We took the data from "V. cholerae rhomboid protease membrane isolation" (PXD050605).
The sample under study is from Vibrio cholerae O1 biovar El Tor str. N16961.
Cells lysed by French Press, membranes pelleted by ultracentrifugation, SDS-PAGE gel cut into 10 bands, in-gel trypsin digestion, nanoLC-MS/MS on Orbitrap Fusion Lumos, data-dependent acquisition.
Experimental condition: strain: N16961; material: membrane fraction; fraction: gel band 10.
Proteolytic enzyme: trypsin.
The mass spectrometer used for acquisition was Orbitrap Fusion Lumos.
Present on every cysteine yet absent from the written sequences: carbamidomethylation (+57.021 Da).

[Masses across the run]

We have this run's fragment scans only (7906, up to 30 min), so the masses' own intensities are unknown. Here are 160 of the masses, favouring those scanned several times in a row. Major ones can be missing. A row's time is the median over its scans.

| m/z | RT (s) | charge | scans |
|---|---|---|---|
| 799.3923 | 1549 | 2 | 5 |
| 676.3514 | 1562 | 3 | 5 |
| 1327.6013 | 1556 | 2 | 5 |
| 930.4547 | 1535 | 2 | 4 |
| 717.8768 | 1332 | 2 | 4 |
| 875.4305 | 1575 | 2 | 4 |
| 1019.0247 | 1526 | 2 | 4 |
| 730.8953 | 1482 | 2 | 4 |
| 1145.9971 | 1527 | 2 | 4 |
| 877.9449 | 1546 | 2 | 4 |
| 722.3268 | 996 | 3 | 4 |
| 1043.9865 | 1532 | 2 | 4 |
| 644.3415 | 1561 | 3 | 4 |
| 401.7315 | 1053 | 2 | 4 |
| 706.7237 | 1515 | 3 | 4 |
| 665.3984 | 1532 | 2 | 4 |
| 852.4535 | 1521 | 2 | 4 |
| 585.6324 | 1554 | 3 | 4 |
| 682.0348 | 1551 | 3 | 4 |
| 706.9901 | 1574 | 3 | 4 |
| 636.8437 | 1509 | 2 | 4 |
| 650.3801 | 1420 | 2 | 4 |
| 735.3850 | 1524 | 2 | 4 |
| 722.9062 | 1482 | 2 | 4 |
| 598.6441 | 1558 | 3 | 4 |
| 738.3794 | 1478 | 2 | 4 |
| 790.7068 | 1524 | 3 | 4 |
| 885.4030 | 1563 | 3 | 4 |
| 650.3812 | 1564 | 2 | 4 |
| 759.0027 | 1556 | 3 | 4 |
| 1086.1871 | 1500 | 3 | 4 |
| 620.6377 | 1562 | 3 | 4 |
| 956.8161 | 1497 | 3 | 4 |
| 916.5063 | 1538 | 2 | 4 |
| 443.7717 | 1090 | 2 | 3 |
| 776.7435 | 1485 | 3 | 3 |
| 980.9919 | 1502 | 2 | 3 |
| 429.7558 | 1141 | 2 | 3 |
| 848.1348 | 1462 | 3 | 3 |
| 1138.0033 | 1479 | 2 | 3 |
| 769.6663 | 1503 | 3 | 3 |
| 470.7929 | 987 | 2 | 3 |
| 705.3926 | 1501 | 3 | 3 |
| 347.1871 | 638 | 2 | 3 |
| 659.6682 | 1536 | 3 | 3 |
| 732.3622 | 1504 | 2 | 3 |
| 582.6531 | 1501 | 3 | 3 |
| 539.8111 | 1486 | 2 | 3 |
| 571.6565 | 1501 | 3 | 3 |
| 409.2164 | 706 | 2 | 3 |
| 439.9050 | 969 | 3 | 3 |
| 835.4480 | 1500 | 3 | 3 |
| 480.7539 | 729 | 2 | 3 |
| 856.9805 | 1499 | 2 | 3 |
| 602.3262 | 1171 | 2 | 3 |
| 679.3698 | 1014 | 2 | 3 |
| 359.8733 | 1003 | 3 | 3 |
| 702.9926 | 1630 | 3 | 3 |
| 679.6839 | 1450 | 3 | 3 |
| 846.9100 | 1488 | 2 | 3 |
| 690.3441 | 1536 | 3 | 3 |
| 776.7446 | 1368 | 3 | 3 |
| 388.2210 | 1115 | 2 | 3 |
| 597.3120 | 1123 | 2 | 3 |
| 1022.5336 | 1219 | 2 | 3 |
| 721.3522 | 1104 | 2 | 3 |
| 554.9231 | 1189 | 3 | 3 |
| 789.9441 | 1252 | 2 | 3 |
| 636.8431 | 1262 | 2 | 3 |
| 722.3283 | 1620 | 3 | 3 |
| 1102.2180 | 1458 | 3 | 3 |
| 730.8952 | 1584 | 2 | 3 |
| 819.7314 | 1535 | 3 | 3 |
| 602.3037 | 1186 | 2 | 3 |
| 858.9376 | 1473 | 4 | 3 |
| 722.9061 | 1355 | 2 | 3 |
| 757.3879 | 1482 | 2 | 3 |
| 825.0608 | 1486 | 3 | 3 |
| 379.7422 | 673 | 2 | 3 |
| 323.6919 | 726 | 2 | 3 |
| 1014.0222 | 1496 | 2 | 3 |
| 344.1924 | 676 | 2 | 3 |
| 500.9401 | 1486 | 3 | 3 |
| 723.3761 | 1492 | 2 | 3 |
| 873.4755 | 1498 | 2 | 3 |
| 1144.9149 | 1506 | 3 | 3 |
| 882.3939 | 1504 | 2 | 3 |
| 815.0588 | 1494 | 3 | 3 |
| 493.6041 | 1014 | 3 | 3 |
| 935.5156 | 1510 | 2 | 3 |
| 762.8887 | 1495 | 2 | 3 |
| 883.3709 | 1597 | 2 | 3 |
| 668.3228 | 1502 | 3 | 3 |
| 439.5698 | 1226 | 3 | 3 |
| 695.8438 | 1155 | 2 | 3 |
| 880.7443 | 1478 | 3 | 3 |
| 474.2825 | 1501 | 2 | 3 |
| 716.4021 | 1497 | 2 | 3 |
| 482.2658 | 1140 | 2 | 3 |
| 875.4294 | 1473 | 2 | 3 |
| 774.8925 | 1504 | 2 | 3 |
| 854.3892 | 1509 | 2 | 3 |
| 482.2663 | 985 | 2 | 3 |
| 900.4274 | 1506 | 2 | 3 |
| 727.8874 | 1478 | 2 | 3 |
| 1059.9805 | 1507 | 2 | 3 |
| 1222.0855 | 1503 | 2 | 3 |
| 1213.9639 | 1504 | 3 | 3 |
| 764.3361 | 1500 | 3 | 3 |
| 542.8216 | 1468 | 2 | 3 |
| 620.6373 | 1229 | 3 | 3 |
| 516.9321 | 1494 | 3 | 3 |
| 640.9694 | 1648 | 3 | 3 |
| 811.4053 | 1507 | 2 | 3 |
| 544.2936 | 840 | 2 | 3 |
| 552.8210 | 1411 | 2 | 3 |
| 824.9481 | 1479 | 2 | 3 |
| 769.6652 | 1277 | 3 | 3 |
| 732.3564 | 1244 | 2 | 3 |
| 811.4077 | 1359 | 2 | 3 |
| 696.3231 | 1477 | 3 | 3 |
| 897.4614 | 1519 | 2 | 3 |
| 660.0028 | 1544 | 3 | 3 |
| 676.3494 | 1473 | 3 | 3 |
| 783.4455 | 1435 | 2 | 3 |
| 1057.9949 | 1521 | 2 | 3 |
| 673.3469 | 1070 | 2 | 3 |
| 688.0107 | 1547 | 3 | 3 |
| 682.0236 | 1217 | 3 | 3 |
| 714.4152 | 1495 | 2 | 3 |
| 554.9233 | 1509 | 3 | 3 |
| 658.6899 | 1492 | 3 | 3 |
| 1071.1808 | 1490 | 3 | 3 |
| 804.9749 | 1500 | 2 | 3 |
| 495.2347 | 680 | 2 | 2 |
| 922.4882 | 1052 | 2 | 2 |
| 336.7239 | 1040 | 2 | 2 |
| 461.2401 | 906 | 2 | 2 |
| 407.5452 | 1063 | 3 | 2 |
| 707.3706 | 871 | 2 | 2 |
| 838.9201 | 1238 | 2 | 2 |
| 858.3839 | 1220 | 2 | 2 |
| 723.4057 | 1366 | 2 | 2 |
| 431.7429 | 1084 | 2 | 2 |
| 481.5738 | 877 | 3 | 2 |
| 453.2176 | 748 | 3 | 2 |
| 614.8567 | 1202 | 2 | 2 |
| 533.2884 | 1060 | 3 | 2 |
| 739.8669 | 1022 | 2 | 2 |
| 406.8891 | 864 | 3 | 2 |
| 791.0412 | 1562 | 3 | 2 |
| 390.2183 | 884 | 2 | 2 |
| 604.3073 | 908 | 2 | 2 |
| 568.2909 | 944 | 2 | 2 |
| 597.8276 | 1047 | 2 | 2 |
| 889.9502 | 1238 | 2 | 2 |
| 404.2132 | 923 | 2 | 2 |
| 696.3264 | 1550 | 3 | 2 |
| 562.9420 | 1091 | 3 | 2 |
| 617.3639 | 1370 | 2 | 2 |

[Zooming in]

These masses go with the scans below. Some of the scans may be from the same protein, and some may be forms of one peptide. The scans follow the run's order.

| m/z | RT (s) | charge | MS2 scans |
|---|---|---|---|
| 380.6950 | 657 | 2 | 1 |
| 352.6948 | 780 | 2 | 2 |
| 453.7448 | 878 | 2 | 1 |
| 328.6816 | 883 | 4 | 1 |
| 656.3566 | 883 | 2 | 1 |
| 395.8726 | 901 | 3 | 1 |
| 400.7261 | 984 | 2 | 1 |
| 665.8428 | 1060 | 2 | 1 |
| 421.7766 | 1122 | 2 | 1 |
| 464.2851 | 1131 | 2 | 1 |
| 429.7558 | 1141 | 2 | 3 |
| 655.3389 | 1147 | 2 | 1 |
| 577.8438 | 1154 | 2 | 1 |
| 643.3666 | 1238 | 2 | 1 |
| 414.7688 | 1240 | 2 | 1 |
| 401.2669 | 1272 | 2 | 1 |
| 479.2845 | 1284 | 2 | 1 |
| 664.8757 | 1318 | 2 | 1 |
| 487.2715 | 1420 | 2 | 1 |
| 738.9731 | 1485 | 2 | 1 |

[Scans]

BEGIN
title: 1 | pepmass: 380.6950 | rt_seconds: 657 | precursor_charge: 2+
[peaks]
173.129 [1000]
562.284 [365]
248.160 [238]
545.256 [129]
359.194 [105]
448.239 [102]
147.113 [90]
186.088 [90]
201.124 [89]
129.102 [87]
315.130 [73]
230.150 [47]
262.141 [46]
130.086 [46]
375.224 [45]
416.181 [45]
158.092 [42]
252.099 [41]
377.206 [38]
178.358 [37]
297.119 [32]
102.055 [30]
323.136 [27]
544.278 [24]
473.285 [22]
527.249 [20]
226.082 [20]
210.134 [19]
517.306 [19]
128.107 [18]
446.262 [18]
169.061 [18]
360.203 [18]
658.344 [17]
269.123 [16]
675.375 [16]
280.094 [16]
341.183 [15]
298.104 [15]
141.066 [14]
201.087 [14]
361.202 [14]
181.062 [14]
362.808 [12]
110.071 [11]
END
Ions assigned: 147.113 y1+ +K | 262.141 y2+ +D | 375.224 y3+ +L | 446.262 y4+ +A | 315.130 b3+ +ENA | 129.102 y1-H2O+ | 130.086 y1-NH3+ | 226.082 b2-H2O+ | 297.119 b3-H2O+ | 298.104 b3-NH3+ | 102.055 a1+
Possible sequences:
* ENAALDK, high, 90%

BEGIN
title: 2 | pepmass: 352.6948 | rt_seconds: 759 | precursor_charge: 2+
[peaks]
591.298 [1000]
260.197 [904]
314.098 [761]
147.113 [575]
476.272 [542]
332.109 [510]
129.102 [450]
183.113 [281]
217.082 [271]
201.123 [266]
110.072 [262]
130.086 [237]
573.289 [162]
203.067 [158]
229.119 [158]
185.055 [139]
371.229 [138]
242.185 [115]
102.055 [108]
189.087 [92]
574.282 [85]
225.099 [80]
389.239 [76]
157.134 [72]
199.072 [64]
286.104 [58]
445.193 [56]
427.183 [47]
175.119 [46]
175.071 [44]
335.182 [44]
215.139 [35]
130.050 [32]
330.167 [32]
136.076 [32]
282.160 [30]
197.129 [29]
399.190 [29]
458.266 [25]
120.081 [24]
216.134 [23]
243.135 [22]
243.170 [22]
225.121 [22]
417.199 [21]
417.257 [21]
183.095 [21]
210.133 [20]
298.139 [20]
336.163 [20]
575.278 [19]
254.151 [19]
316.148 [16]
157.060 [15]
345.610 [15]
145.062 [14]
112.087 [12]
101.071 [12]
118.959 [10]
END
Ions assigned: nothing assigned
Possible sequences: unidentified

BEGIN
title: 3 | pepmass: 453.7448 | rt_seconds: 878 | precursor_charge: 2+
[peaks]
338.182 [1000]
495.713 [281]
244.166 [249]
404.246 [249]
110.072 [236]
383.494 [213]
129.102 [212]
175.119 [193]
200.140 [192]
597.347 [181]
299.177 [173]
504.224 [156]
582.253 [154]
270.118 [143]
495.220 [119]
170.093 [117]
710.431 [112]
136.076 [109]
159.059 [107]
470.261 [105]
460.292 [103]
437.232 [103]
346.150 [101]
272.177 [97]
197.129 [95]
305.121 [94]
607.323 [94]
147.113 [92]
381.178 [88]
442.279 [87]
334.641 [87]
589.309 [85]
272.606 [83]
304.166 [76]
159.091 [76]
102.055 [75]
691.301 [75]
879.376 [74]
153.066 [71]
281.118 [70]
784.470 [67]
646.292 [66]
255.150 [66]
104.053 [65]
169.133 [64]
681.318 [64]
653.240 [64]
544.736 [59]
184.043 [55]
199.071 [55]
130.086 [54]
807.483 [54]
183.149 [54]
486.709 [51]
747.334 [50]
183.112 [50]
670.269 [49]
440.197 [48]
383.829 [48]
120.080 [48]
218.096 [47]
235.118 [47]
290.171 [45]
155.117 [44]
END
Ions assigned: 147.113 y1+ +K | 244.166 y2+ +P | 470.261 y4+ +PE | 607.323 y5+ +H | 304.166 y5++ | 437.232 b3+ +WLH | 129.102 y1-H2O+ | 130.086 y1-NH3+ | 589.309 y5-H2O+ | 272.177 a2+ | 102.055 immonium E | 110.072 immonium H | 159.091 immonium W
Possible sequences:
* WLHPEPK, high, 95%

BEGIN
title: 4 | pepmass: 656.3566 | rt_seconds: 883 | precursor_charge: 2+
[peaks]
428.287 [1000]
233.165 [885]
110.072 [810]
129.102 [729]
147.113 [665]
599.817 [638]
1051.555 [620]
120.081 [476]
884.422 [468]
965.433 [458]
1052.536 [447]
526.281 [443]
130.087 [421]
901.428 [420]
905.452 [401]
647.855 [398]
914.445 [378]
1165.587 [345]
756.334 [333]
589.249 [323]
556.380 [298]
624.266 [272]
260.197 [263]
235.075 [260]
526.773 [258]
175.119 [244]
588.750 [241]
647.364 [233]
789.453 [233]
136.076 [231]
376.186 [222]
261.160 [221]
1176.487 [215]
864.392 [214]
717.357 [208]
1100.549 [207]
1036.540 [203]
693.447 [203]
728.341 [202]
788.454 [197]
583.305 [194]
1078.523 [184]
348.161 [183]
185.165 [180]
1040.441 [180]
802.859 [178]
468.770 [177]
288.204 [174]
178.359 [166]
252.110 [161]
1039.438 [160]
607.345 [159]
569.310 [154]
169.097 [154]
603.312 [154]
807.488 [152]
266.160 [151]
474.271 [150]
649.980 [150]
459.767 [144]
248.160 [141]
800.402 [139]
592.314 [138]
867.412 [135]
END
Ions assigned: 147.113 y1+ +K | 260.197 y2+ +I | 428.287 y4+ +PA | 556.380 y5+ +K | 693.447 y6+ +H | 807.488 y7+ +N | 468.770 y8++ +E | 1051.555 y9+ +D | 526.281 y9++ | 599.817 y10++ +F | 261.160 b2+ +LF | 376.186 b3+ +D | 756.334 b6+ +ENH | 884.422 b7+ +K | 583.305 b10++ +PAI | 129.102 y1-H2O+ | 130.087 y1-NH3+ | 459.767 y8-H2O++ | 867.412 b7-NH3+ | 233.165 a2+ | 728.341 a6+ | 169.097 int(PA) | 252.110 int(NH) | 266.160 int(HK) | 110.072 immonium H | 120.081 immonium F
Possible sequences:
* LFDENHKPAIK, very high, 99%

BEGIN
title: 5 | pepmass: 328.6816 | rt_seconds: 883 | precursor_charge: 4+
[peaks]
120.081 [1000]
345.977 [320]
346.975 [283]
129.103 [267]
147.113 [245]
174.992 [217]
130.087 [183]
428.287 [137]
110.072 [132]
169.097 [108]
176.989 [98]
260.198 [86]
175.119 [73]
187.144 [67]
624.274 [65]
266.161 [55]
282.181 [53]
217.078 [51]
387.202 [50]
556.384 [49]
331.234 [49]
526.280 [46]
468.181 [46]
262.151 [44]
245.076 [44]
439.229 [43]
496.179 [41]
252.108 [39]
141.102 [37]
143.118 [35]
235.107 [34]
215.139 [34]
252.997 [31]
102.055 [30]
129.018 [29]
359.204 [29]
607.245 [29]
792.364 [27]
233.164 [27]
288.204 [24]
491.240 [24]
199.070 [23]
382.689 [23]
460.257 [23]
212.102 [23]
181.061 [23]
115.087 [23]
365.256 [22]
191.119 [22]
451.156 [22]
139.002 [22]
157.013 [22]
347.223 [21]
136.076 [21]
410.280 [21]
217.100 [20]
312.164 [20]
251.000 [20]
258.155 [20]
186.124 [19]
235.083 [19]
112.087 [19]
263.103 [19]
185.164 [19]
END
The same neutral mass as scan 4, at another charge and at about the same time. The peaks in common include that scan's y1+, y2+, y4+, y5+ and y9++.
Ions assigned: 147.113 y1+ +K | 260.198 y2+ +I | 331.234 y3+ +A | 428.287 y4+ +P | 556.384 y5+ +K | 347.223 y6++ +H | 526.280 y9++ +DEN | 491.240 b8++ | 129.103 y1-H2O+ | 130.087 y1-NH3+ | 460.257 y8-NH3++ | 233.164 a2+ | 141.102 int(PA-CO) | 169.097 int(PA) | 235.107 int(FD-CO) | 245.076 int(DE) | 252.108 int(NH) | 263.103 int(FD) | 266.161 int(HK) | 282.181 int(PAI) | 496.179 int(DENH) | 102.055 immonium E | 110.072 immonium H | 120.081 immonium F
Possible sequences:
* LFDENHKPAIK, very high, 99%

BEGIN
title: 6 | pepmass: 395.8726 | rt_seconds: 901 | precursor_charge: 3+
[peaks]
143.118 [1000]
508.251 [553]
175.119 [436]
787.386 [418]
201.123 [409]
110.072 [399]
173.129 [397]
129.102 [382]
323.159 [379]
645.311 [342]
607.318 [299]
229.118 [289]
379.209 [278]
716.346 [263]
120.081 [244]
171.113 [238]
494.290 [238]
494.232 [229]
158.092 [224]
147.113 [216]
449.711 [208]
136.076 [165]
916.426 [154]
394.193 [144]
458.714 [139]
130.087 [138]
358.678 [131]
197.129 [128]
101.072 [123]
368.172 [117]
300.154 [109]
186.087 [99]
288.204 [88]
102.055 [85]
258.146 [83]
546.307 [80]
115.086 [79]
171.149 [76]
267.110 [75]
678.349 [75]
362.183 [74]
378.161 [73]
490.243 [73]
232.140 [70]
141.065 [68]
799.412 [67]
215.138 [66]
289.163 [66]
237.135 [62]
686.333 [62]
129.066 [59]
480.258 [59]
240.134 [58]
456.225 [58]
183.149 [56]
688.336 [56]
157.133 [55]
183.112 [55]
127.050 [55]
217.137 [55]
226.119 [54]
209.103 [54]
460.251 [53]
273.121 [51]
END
Ions assigned: 175.119 y1+ +R | 232.140 y2+ +G | 379.209 y3+ +F | 508.251 y4+ +E | 645.311 y5+ +H | 323.159 y5++ | 716.346 y6+ +A | 358.678 y6++ | 787.386 y7+ +A | 394.193 y7++ | 916.426 y8+ +E | 458.714 y8++ | 171.113 b2+ +AV | 678.349 b7+ | 158.092 y1-NH3+ | 362.183 y3-NH3+ | 490.243 y4-H2O+ | 449.711 y8-H2O++ | 143.118 a2+ | 201.123 int(VE-CO) | 209.103 int(AH) | 229.118 int(VE) | 267.110 int(HE) | 300.154 int(VEA) | 102.055 immonium E | 110.072 immonium H | 120.081 immonium F
Possible sequences:
* AVVEAAHEFGR, very high, 99%

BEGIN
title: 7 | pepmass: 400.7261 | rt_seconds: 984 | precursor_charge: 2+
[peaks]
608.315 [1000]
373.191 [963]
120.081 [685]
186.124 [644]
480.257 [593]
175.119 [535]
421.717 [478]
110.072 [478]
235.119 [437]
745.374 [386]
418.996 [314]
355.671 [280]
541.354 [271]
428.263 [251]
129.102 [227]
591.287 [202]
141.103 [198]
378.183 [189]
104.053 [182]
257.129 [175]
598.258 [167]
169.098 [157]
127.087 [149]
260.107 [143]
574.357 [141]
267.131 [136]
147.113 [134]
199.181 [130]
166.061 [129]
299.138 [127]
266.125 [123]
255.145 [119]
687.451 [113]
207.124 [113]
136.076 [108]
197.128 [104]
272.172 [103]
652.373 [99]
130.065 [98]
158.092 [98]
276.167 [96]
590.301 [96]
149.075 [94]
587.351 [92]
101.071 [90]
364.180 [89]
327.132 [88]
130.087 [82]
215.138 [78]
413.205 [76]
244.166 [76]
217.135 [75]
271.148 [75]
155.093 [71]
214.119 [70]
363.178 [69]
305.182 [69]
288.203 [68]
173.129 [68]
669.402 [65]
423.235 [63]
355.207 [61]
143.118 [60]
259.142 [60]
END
Ions assigned: 175.119 y1+ +R | 272.172 y2+ +P | 428.263 y4+ +GV | 669.402 y6+ +QI | 260.107 b2+ +MQ | 373.191 b3+ +I | 158.092 y1-NH3+ | 255.145 y2-NH3+ | 652.373 y6-NH3+ | 101.071 immonium Q | 104.053 immonium M
Possible sequences:
* MQIGVPR, very high, 98%
Probable co-eluting peptide: NVFPHQGFTR (3+), giving 214.119 b2+ | 276.167 y2+ | 423.235 y3+ | 480.257 y4+ | 608.315 y5+ | 745.374 y6+

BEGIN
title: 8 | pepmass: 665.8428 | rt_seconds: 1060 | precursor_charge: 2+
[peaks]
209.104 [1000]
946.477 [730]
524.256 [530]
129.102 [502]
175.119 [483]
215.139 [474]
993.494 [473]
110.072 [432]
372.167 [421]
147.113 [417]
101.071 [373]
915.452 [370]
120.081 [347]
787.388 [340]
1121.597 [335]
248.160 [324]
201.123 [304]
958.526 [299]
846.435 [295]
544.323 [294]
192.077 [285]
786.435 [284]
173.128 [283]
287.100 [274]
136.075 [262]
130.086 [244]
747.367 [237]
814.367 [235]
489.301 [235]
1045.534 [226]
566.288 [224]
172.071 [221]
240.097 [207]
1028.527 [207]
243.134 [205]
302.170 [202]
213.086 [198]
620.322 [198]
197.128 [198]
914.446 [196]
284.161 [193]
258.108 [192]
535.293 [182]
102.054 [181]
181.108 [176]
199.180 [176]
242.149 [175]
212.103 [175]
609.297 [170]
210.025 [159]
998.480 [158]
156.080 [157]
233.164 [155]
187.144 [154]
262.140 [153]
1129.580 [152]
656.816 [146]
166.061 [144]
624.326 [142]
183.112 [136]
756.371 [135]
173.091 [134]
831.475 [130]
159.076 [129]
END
Ions assigned: 175.119 y1+ +R | 747.367 y6+ | 846.435 y7+ +V | 993.494 y8+ +F | 609.297 y10++ +SH | 201.123 b2+ +IS | 183.112 b2-H2O+ | 173.128 a2+ | 102.054 immonium E | 110.072 immonium H | 120.081 immonium F
Possible sequences:
* ISHFVTNELDR, moderate, 80%
* AHYAELAAQIDK at M+1, very low, 5%
* something unlisted, very low, 15%
More than one peptide fits the precursor and some of the fragments.

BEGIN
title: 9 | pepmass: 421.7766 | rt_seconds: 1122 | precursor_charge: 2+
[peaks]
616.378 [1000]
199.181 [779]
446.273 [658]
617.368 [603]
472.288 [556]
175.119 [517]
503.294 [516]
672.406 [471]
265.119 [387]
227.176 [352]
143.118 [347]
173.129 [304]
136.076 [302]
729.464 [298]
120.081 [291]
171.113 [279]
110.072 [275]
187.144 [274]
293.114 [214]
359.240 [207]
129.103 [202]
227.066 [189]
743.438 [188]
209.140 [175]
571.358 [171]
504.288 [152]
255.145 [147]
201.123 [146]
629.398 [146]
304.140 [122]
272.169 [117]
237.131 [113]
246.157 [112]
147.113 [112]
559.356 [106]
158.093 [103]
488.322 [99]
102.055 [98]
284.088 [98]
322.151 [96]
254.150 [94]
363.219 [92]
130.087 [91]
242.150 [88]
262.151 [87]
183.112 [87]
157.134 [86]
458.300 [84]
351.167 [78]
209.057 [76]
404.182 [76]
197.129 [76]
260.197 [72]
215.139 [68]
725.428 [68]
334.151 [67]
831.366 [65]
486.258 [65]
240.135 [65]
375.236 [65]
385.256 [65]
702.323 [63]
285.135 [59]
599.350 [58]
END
Ions assigned: 175.119 y1+ +R | 375.236 y3+ +SI | 446.273 y4+ +A | 503.294 y5+ +G | 616.378 y6+ +I | 729.464 y7+ +L | 227.176 b2+ +IL | 158.093 y1-NH3+ | 599.350 y6-NH3+ | 199.181 a2+ | 242.150 int(IGA)
Possible sequences:
* ILIGASIR, very high, 99%

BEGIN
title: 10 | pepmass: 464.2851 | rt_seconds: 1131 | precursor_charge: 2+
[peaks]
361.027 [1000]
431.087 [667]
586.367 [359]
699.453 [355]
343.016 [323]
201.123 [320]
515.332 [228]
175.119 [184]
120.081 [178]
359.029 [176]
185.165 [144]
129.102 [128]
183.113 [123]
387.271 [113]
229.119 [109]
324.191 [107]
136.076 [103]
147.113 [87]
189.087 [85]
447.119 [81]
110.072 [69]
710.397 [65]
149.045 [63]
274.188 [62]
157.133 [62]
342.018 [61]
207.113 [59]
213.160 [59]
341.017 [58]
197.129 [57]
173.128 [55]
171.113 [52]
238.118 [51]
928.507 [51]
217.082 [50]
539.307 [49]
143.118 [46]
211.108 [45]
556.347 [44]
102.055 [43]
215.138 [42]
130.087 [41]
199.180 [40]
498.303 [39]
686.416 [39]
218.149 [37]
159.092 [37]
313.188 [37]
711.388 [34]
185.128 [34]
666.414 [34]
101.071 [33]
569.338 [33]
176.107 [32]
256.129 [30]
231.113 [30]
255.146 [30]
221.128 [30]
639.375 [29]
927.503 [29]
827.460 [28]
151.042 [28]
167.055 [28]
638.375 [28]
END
Ions assigned: 175.119 y1+ +R | 274.188 y2+ +V | 387.271 y3+ +I | 515.332 y4+ +Q | 586.367 y5+ +A | 699.453 y6+ +L | 229.119 b2+ +EV | 498.303 y4-NH3+ | 569.338 y5-NH3+ | 211.108 b2-H2O+ | 324.191 b3-H2O+ | 102.055 a1+ | 201.123 a2+ | 313.188 int(LAQ) | 101.071 immonium Q
Possible sequences:
* EVLAQIVR, very high, 99%

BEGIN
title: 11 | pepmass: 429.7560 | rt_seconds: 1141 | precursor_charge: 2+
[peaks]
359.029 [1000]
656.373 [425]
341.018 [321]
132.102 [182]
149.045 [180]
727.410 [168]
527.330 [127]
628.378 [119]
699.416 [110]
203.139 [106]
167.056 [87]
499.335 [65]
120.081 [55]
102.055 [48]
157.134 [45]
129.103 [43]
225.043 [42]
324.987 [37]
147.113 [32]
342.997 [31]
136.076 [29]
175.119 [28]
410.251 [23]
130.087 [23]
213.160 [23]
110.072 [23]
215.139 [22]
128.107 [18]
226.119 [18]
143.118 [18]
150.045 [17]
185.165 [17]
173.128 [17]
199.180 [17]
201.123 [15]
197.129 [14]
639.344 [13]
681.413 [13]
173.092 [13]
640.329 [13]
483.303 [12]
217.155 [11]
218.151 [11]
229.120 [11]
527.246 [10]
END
Ions assigned: 132.102 y1+ +L | 203.139 y2+ +A | 527.330 b5+ | 656.373 b6+ +E | 727.410 b7+ +A | 639.344 b6-NH3+ | 499.335 a5+ | 628.378 a6+ | 699.416 a7+ | 102.055 immonium E
Possible sequences:
* RVSAIEAL, high, 90%

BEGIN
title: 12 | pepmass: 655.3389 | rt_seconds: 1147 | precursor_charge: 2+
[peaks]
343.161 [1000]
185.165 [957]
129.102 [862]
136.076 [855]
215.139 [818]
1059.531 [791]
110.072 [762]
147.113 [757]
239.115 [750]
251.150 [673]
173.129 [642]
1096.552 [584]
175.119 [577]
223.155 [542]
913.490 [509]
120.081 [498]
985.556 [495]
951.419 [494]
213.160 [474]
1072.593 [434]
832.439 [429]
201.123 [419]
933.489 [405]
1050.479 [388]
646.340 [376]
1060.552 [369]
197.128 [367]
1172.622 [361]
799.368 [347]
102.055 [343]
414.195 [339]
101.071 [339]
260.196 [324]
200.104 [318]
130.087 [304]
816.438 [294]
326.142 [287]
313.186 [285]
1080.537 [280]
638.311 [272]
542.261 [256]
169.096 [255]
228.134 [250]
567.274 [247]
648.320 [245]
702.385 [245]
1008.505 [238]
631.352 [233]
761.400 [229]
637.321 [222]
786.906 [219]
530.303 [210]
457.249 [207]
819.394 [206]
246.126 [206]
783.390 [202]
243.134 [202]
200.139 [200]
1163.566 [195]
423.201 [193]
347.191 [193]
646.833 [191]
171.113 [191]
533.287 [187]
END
Ions assigned: 147.113 y1+ +K | 260.196 y2+ +L | 1059.531 y10+ | 1172.622 y11+ +L | 251.150 b2+ +HL | 423.201 b4+ +GD | 951.419 b9+ | 1050.479 b10+ +V | 1163.566 b11+ +L | 129.102 y1-H2O+ | 130.087 y1-NH3+ | 223.155 a2+ | 646.340 precursor-H2O++ | 646.833 precursor-NH3++ | 414.195 int(LGDQ) | 101.071 immonium Q | 110.072 immonium H
Possible sequences:
* HLGDQGIDDVLK, very high, 98%

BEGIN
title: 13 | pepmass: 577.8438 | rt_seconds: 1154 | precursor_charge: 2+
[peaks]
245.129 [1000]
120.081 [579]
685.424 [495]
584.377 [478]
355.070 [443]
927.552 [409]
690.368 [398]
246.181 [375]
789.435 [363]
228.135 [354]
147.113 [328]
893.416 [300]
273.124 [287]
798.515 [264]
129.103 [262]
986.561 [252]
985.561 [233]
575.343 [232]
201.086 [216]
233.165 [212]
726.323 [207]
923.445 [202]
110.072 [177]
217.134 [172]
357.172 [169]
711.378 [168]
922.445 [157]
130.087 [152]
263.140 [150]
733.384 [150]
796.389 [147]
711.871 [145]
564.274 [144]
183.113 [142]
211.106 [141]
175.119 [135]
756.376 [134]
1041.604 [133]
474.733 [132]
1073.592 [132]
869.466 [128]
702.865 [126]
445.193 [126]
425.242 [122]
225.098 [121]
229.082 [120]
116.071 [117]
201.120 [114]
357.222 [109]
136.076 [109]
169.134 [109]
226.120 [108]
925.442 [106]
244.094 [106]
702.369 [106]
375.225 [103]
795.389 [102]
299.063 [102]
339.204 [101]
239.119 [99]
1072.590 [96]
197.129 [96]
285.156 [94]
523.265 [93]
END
Ions assigned: 147.113 y1+ +K | 246.181 y2+ +V | 584.377 y5+ +PQL | 685.424 y6+ +T | 798.515 y7+ +L | 927.552 y8+ +E | 1041.604 y9+ +N | 228.135 b2+ +LN | 129.103 y1-H2O+ | 130.087 y1-NH3+ | 211.106 b2-NH3+ | 339.204 int(PQL)
Possible sequences:
* LNELTPQLVK, very high, 99%

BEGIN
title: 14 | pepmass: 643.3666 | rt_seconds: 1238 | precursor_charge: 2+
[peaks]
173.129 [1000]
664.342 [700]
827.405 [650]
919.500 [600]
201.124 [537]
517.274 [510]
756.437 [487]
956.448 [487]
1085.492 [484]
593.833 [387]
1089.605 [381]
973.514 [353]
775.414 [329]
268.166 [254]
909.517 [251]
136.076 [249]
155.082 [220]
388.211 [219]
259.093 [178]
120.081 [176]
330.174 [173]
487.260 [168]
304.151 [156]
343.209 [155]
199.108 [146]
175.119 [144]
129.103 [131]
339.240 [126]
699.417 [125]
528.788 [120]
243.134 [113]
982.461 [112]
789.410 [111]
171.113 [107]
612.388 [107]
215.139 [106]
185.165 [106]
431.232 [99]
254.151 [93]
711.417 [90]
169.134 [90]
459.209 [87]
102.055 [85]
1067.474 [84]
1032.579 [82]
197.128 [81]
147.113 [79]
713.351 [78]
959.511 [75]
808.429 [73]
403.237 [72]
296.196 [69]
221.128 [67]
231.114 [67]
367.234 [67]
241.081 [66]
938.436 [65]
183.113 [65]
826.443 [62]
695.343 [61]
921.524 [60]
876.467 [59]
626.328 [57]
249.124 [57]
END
Ions assigned: 175.119 y1+ +R | 343.209 y3+ +PA | 612.388 y6+ +GVI | 699.417 y7+ +S | 756.437 y8+ +G | 919.500 y9+ +Y | 1032.579 y10+ +L | 1089.605 y11+ +G | 593.833 y12++ +P | 197.128 b2+ +VP | 254.151 b3+ +G | 367.234 b4+ +L | 169.134 a2+ | 339.240 a4+ | 268.166 int(PGL) | 431.232 int(PGLY) | 136.076 immonium Y
Possible sequences:
* VPGLYGSGVIPAR, very high, 99%

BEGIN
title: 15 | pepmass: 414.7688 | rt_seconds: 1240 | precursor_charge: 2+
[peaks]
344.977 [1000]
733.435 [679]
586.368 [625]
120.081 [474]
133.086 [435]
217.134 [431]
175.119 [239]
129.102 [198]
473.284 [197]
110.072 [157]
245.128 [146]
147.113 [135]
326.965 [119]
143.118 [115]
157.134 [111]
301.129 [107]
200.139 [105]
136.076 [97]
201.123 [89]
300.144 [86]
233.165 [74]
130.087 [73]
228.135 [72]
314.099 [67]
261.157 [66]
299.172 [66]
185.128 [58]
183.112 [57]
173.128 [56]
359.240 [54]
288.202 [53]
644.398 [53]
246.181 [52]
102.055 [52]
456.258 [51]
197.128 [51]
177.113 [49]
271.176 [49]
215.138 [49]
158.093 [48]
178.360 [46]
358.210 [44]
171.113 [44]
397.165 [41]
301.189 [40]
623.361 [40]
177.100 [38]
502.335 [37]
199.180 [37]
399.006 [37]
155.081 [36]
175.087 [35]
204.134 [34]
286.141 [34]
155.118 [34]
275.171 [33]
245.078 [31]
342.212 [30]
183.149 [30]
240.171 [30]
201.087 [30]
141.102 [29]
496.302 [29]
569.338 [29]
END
Ions assigned: 175.119 y1+ +R | 288.202 y2+ +L | 502.335 y4+ +LT | 228.135 b2+ +LN | 158.093 y1-NH3+ | 271.176 y2-NH3+ | 200.139 a2+
Possible sequences:
* LNVLTLR, high, 85%
* something unlisted, very low, 15%

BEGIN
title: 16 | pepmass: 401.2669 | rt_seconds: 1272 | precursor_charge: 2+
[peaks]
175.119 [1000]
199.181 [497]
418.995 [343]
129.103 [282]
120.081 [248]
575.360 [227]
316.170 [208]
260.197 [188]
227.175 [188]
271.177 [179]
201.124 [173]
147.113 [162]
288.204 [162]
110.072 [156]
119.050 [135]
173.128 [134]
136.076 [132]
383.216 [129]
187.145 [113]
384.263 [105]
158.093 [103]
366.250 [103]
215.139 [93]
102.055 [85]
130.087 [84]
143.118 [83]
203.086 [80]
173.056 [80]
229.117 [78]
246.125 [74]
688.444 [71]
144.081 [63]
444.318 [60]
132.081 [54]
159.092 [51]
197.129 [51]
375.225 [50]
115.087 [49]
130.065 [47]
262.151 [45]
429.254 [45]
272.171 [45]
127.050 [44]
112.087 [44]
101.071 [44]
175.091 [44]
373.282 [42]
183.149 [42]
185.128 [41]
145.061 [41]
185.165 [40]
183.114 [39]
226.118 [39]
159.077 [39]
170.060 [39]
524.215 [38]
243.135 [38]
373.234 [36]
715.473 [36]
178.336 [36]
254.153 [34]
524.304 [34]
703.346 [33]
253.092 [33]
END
Ions assigned: 147.113 y1+ +K | 260.197 y2+ +I | 373.282 y3+ +I | 444.318 y4+ +A | 575.360 y5+ +M | 688.444 y6+ +I | 227.175 b2+ +LI | 429.254 b4+ +MA | 129.103 y1-H2O+ | 130.087 y1-NH3+ | 199.181 a2+ | 316.170 int(IMA)
Possible sequences:
* LIMAIIK, very high, 99%

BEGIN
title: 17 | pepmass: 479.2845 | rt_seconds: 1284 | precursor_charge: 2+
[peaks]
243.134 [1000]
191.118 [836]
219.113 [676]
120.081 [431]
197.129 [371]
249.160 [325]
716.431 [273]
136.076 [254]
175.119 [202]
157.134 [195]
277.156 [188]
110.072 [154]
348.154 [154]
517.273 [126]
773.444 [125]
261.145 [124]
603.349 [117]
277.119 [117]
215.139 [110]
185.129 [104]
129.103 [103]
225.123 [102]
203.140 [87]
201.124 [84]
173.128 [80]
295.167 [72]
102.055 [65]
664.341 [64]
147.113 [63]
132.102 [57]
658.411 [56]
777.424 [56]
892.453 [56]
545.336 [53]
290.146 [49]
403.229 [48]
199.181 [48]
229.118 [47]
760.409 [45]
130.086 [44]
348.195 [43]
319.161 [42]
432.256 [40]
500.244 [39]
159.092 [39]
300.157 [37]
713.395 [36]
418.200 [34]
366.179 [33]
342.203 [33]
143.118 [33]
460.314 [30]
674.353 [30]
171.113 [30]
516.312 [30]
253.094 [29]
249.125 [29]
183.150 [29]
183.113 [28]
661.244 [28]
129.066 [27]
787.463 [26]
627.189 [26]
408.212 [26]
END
Ions assigned: 147.113 y1+ +K | 319.161 y3+ +GD | 545.336 y5+ +LI | 658.411 y6+ +I | 773.444 y7+ +D | 185.129 b2+ +AL | 300.157 b3+ +D | 129.103 y1-H2O+ | 130.086 y1-NH3+ | 157.134 a2+
Possible sequences:
* ALDILIGDK, moderate, 70%
* something unlisted, very low, 30%

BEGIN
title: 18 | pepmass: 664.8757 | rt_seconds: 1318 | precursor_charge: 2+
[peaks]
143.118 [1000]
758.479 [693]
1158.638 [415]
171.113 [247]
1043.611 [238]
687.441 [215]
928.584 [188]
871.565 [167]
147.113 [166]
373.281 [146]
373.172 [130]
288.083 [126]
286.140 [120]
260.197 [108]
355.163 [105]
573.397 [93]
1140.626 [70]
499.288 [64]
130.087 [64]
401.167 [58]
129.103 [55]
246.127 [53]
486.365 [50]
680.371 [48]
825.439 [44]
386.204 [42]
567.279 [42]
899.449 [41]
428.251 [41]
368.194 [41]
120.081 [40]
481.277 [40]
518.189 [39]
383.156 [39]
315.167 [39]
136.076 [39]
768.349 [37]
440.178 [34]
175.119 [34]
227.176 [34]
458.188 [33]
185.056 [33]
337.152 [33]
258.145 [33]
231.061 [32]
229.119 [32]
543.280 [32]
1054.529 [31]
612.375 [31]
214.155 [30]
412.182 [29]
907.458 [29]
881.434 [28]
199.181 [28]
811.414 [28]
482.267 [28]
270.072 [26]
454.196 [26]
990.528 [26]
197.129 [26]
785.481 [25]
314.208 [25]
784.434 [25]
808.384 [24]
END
Ions assigned: 147.113 y1+ +K | 260.197 y2+ +I | 373.281 y3+ +L | 1158.638 y11+ | 171.113 b2+ +VA | 129.103 y1-H2O+ | 130.087 y1-NH3+ | 612.375 y5-H2O+ | 1140.626 y11-H2O+ | 143.118 a2+ | 214.155 a3+
Possible sequences:
* VAASPSSVEQLIK, high, 90%
Probable co-eluting peptide: GIDNGIANSILIK (2+), giving 286.140 b3+ | 486.365 y4+ | 573.397 y5+ | 687.441 y6+ | 758.479 y7+ | 871.565 y8+ | 928.584 y9+

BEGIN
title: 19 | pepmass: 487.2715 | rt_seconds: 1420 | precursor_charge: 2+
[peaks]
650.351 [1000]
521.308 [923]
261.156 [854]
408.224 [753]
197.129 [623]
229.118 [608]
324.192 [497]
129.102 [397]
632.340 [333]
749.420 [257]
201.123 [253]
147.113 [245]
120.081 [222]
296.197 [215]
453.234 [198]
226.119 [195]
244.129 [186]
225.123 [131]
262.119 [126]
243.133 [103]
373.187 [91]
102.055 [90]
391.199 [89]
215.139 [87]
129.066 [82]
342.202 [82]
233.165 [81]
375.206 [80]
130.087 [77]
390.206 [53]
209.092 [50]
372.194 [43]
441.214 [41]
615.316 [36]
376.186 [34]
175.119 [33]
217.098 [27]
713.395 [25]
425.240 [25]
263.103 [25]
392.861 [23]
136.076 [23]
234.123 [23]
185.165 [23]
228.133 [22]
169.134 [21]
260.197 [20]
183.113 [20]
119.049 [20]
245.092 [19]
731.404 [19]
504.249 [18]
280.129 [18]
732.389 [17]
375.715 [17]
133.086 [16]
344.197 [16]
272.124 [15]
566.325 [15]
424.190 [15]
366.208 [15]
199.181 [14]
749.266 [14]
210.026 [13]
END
Ions assigned: 147.113 y1+ +K | 261.156 y2+ +N | 408.224 y3+ +F | 521.308 y4+ +L | 650.351 y5+ +E | 749.420 y6+ +V | 225.123 b2+ +(pyro)-QI | 324.192 b3+ +V | 453.234 b4+ +E | 566.325 b5+ +L | 129.102 y1-H2O+ | 130.087 y1-NH3+ | 244.129 y2-NH3+ | 391.199 y3-NH3+ | 632.340 y5-H2O+ | 731.404 y6-H2O+ | 732.389 y6-NH3+ | 366.208 y6-H2O++ | 197.129 a2+ | 296.197 a3+ | 425.240 a4+ | 201.123 int(VE-CO) | 215.139 int(EL-CO) | 229.118 int(VE) | 234.123 int(FN-CO) | 243.133 int(EL) | 262.119 int(FN) | 342.202 int(IVE) | 372.194 int(ELF-H2O) | 375.206 int(LFN) | 390.206 int(ELF) | 504.249 int(ELFN) | 102.055 immonium E | 120.081 immonium F
Possible sequences:
* (pyro)-QIVELFNK, very high, 99%

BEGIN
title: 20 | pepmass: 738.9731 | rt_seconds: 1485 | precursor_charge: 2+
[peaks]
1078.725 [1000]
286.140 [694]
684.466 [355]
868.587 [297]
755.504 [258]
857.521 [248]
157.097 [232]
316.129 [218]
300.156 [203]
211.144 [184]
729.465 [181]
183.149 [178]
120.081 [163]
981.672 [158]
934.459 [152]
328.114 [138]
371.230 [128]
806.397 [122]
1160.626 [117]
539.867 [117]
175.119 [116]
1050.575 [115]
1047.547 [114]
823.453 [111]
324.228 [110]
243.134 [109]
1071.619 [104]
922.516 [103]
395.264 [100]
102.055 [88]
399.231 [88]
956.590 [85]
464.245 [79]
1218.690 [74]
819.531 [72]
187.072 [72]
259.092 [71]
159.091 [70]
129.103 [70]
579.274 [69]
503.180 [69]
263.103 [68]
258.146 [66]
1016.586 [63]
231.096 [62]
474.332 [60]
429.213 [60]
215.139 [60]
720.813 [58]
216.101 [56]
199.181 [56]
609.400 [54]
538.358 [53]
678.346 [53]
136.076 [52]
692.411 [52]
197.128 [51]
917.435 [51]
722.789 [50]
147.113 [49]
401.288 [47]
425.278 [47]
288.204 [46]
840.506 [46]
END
Ions assigned: 147.113 y1+ +K | 474.332 y4+ +TLL | 684.466 y6+ +PI | 755.504 y7+ +A | 868.587 y8+ +L | 981.672 y9+ +L | 1078.725 y10+ +P | 539.867 y10++ | 157.097 b2+ +VG | 286.140 b3+ +E | 129.103 a2+ | 258.146 a3+ | 183.149 int(LP-CO) | 187.072 int(GE) | 197.128 int(IT-H2O) | 211.144 int(LP) | 215.139 int(IT) | 243.134 int(EL) | 300.156 int(GEL) | 324.228 int(LPL) | 395.264 int(PLLA) | 425.278 int(PITL) | 538.358 int(PITLL) | 102.055 immonium E
Possible sequences:
* VGELPLLAPITLLK, very high, 99%
Probable co-eluting peptide: WELLQQVDTSTR (2+), giving 175.119 y1+ | 316.129 b2+ | 429.213 b3+ | 464.245 y4+ | 579.274 y5+ | 678.346 y6+ | 806.397 y7+ | 934.459 y8+ | 1047.547 y9+ | 1160.626 y10+

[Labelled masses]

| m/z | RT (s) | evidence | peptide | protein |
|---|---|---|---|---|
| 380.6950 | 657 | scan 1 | ENAALDK | nqrC |
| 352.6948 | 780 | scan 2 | not assigned | - |
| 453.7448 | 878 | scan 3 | WLHPEPK | Inner membrane protein YedI (Q9KL19) |
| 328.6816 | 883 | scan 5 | LFDENHKPAIK | nqrC |
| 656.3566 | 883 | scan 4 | LFDENHKPAIK | nqrC |
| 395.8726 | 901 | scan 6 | AVVEAAHEFGR | NAD(P) transhydrogenase subunit alpha (Q9KM26) |
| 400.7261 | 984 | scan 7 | MQIGVPR | NAD(P) transhydrogenase subunit alpha (Q9KM26) |
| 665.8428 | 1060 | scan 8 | ISHFVTNELDR (uncertain) | DUF1722 domain-containing protein (Q9KNB0), if the peptide is right |
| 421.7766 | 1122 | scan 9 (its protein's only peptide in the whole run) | ILIGASIR | hemG (rests on one peptide) |
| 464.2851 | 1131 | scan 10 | EVLAQIVR | ClpB protein (Q9KN49) |
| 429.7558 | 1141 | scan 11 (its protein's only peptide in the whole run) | RVSAIEAL | cca (rests on one peptide) |
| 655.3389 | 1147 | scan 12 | HLGDQGIDDVLK | Phosphate-specific transport system accessory protein PhoU (Q9KU03) |
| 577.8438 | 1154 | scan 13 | LNELTPQLVK | DUF445 domain-containing protein (Q9KKV3) |
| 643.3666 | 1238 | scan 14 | VPGLYGSGVIPAR | DUF445 domain-containing protein (Q9KKV3) |
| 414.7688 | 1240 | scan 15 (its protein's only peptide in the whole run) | LNVLTLR | HTH-type transcriptional regulatory protein TyrR (Q9KSE9) (rests on one peptide) |
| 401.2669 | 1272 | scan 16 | LIMAIIK | Phosphate-specific transport system accessory protein PhoU (Q9KU03) |
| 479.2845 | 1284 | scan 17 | ALDILIGDK (uncertain) | YcjX family protein (Q9KSF0), if the peptide is right |
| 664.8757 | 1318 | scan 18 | VAASPSSVEQLIK | NAD(P) transhydrogenase subunit alpha (Q9KM26) |
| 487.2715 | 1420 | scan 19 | (pyro)-QIVELFNK | nqrC |
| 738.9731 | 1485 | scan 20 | VGELPLLAPITLLK | DUF1722 domain-containing protein (Q9KNB0) |

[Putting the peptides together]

- Scans 1, 4, 5 and 19: 3 peptides of Na(+)-translocating NADH-quinone reductase subunit C (nqrC, P0C6E0). These scans cover residues 39-45, 62-69 and 194-204 of its 257 residues.
- Scans 6, 7 and 18: 3 peptides of NAD(P) transhydrogenase subunit alpha (VC_A0563, Q9KM26). These scans cover residues 1-7, 16-28 and 141-151 of its 512 residues.
- Scans 12 and 16: 2 peptides of Phosphate-specific transport system accessory protein PhoU (VC_0727, Q9KU03). These scans cover residues 85-91 and 221-232 of its 236 residues.
- Scans 13 and 14: 2 peptides of DUF445 domain-containing protein (VC_A0997, Q9KKV3). These scans cover residues 58-70 and 199-208 of its 241 residues.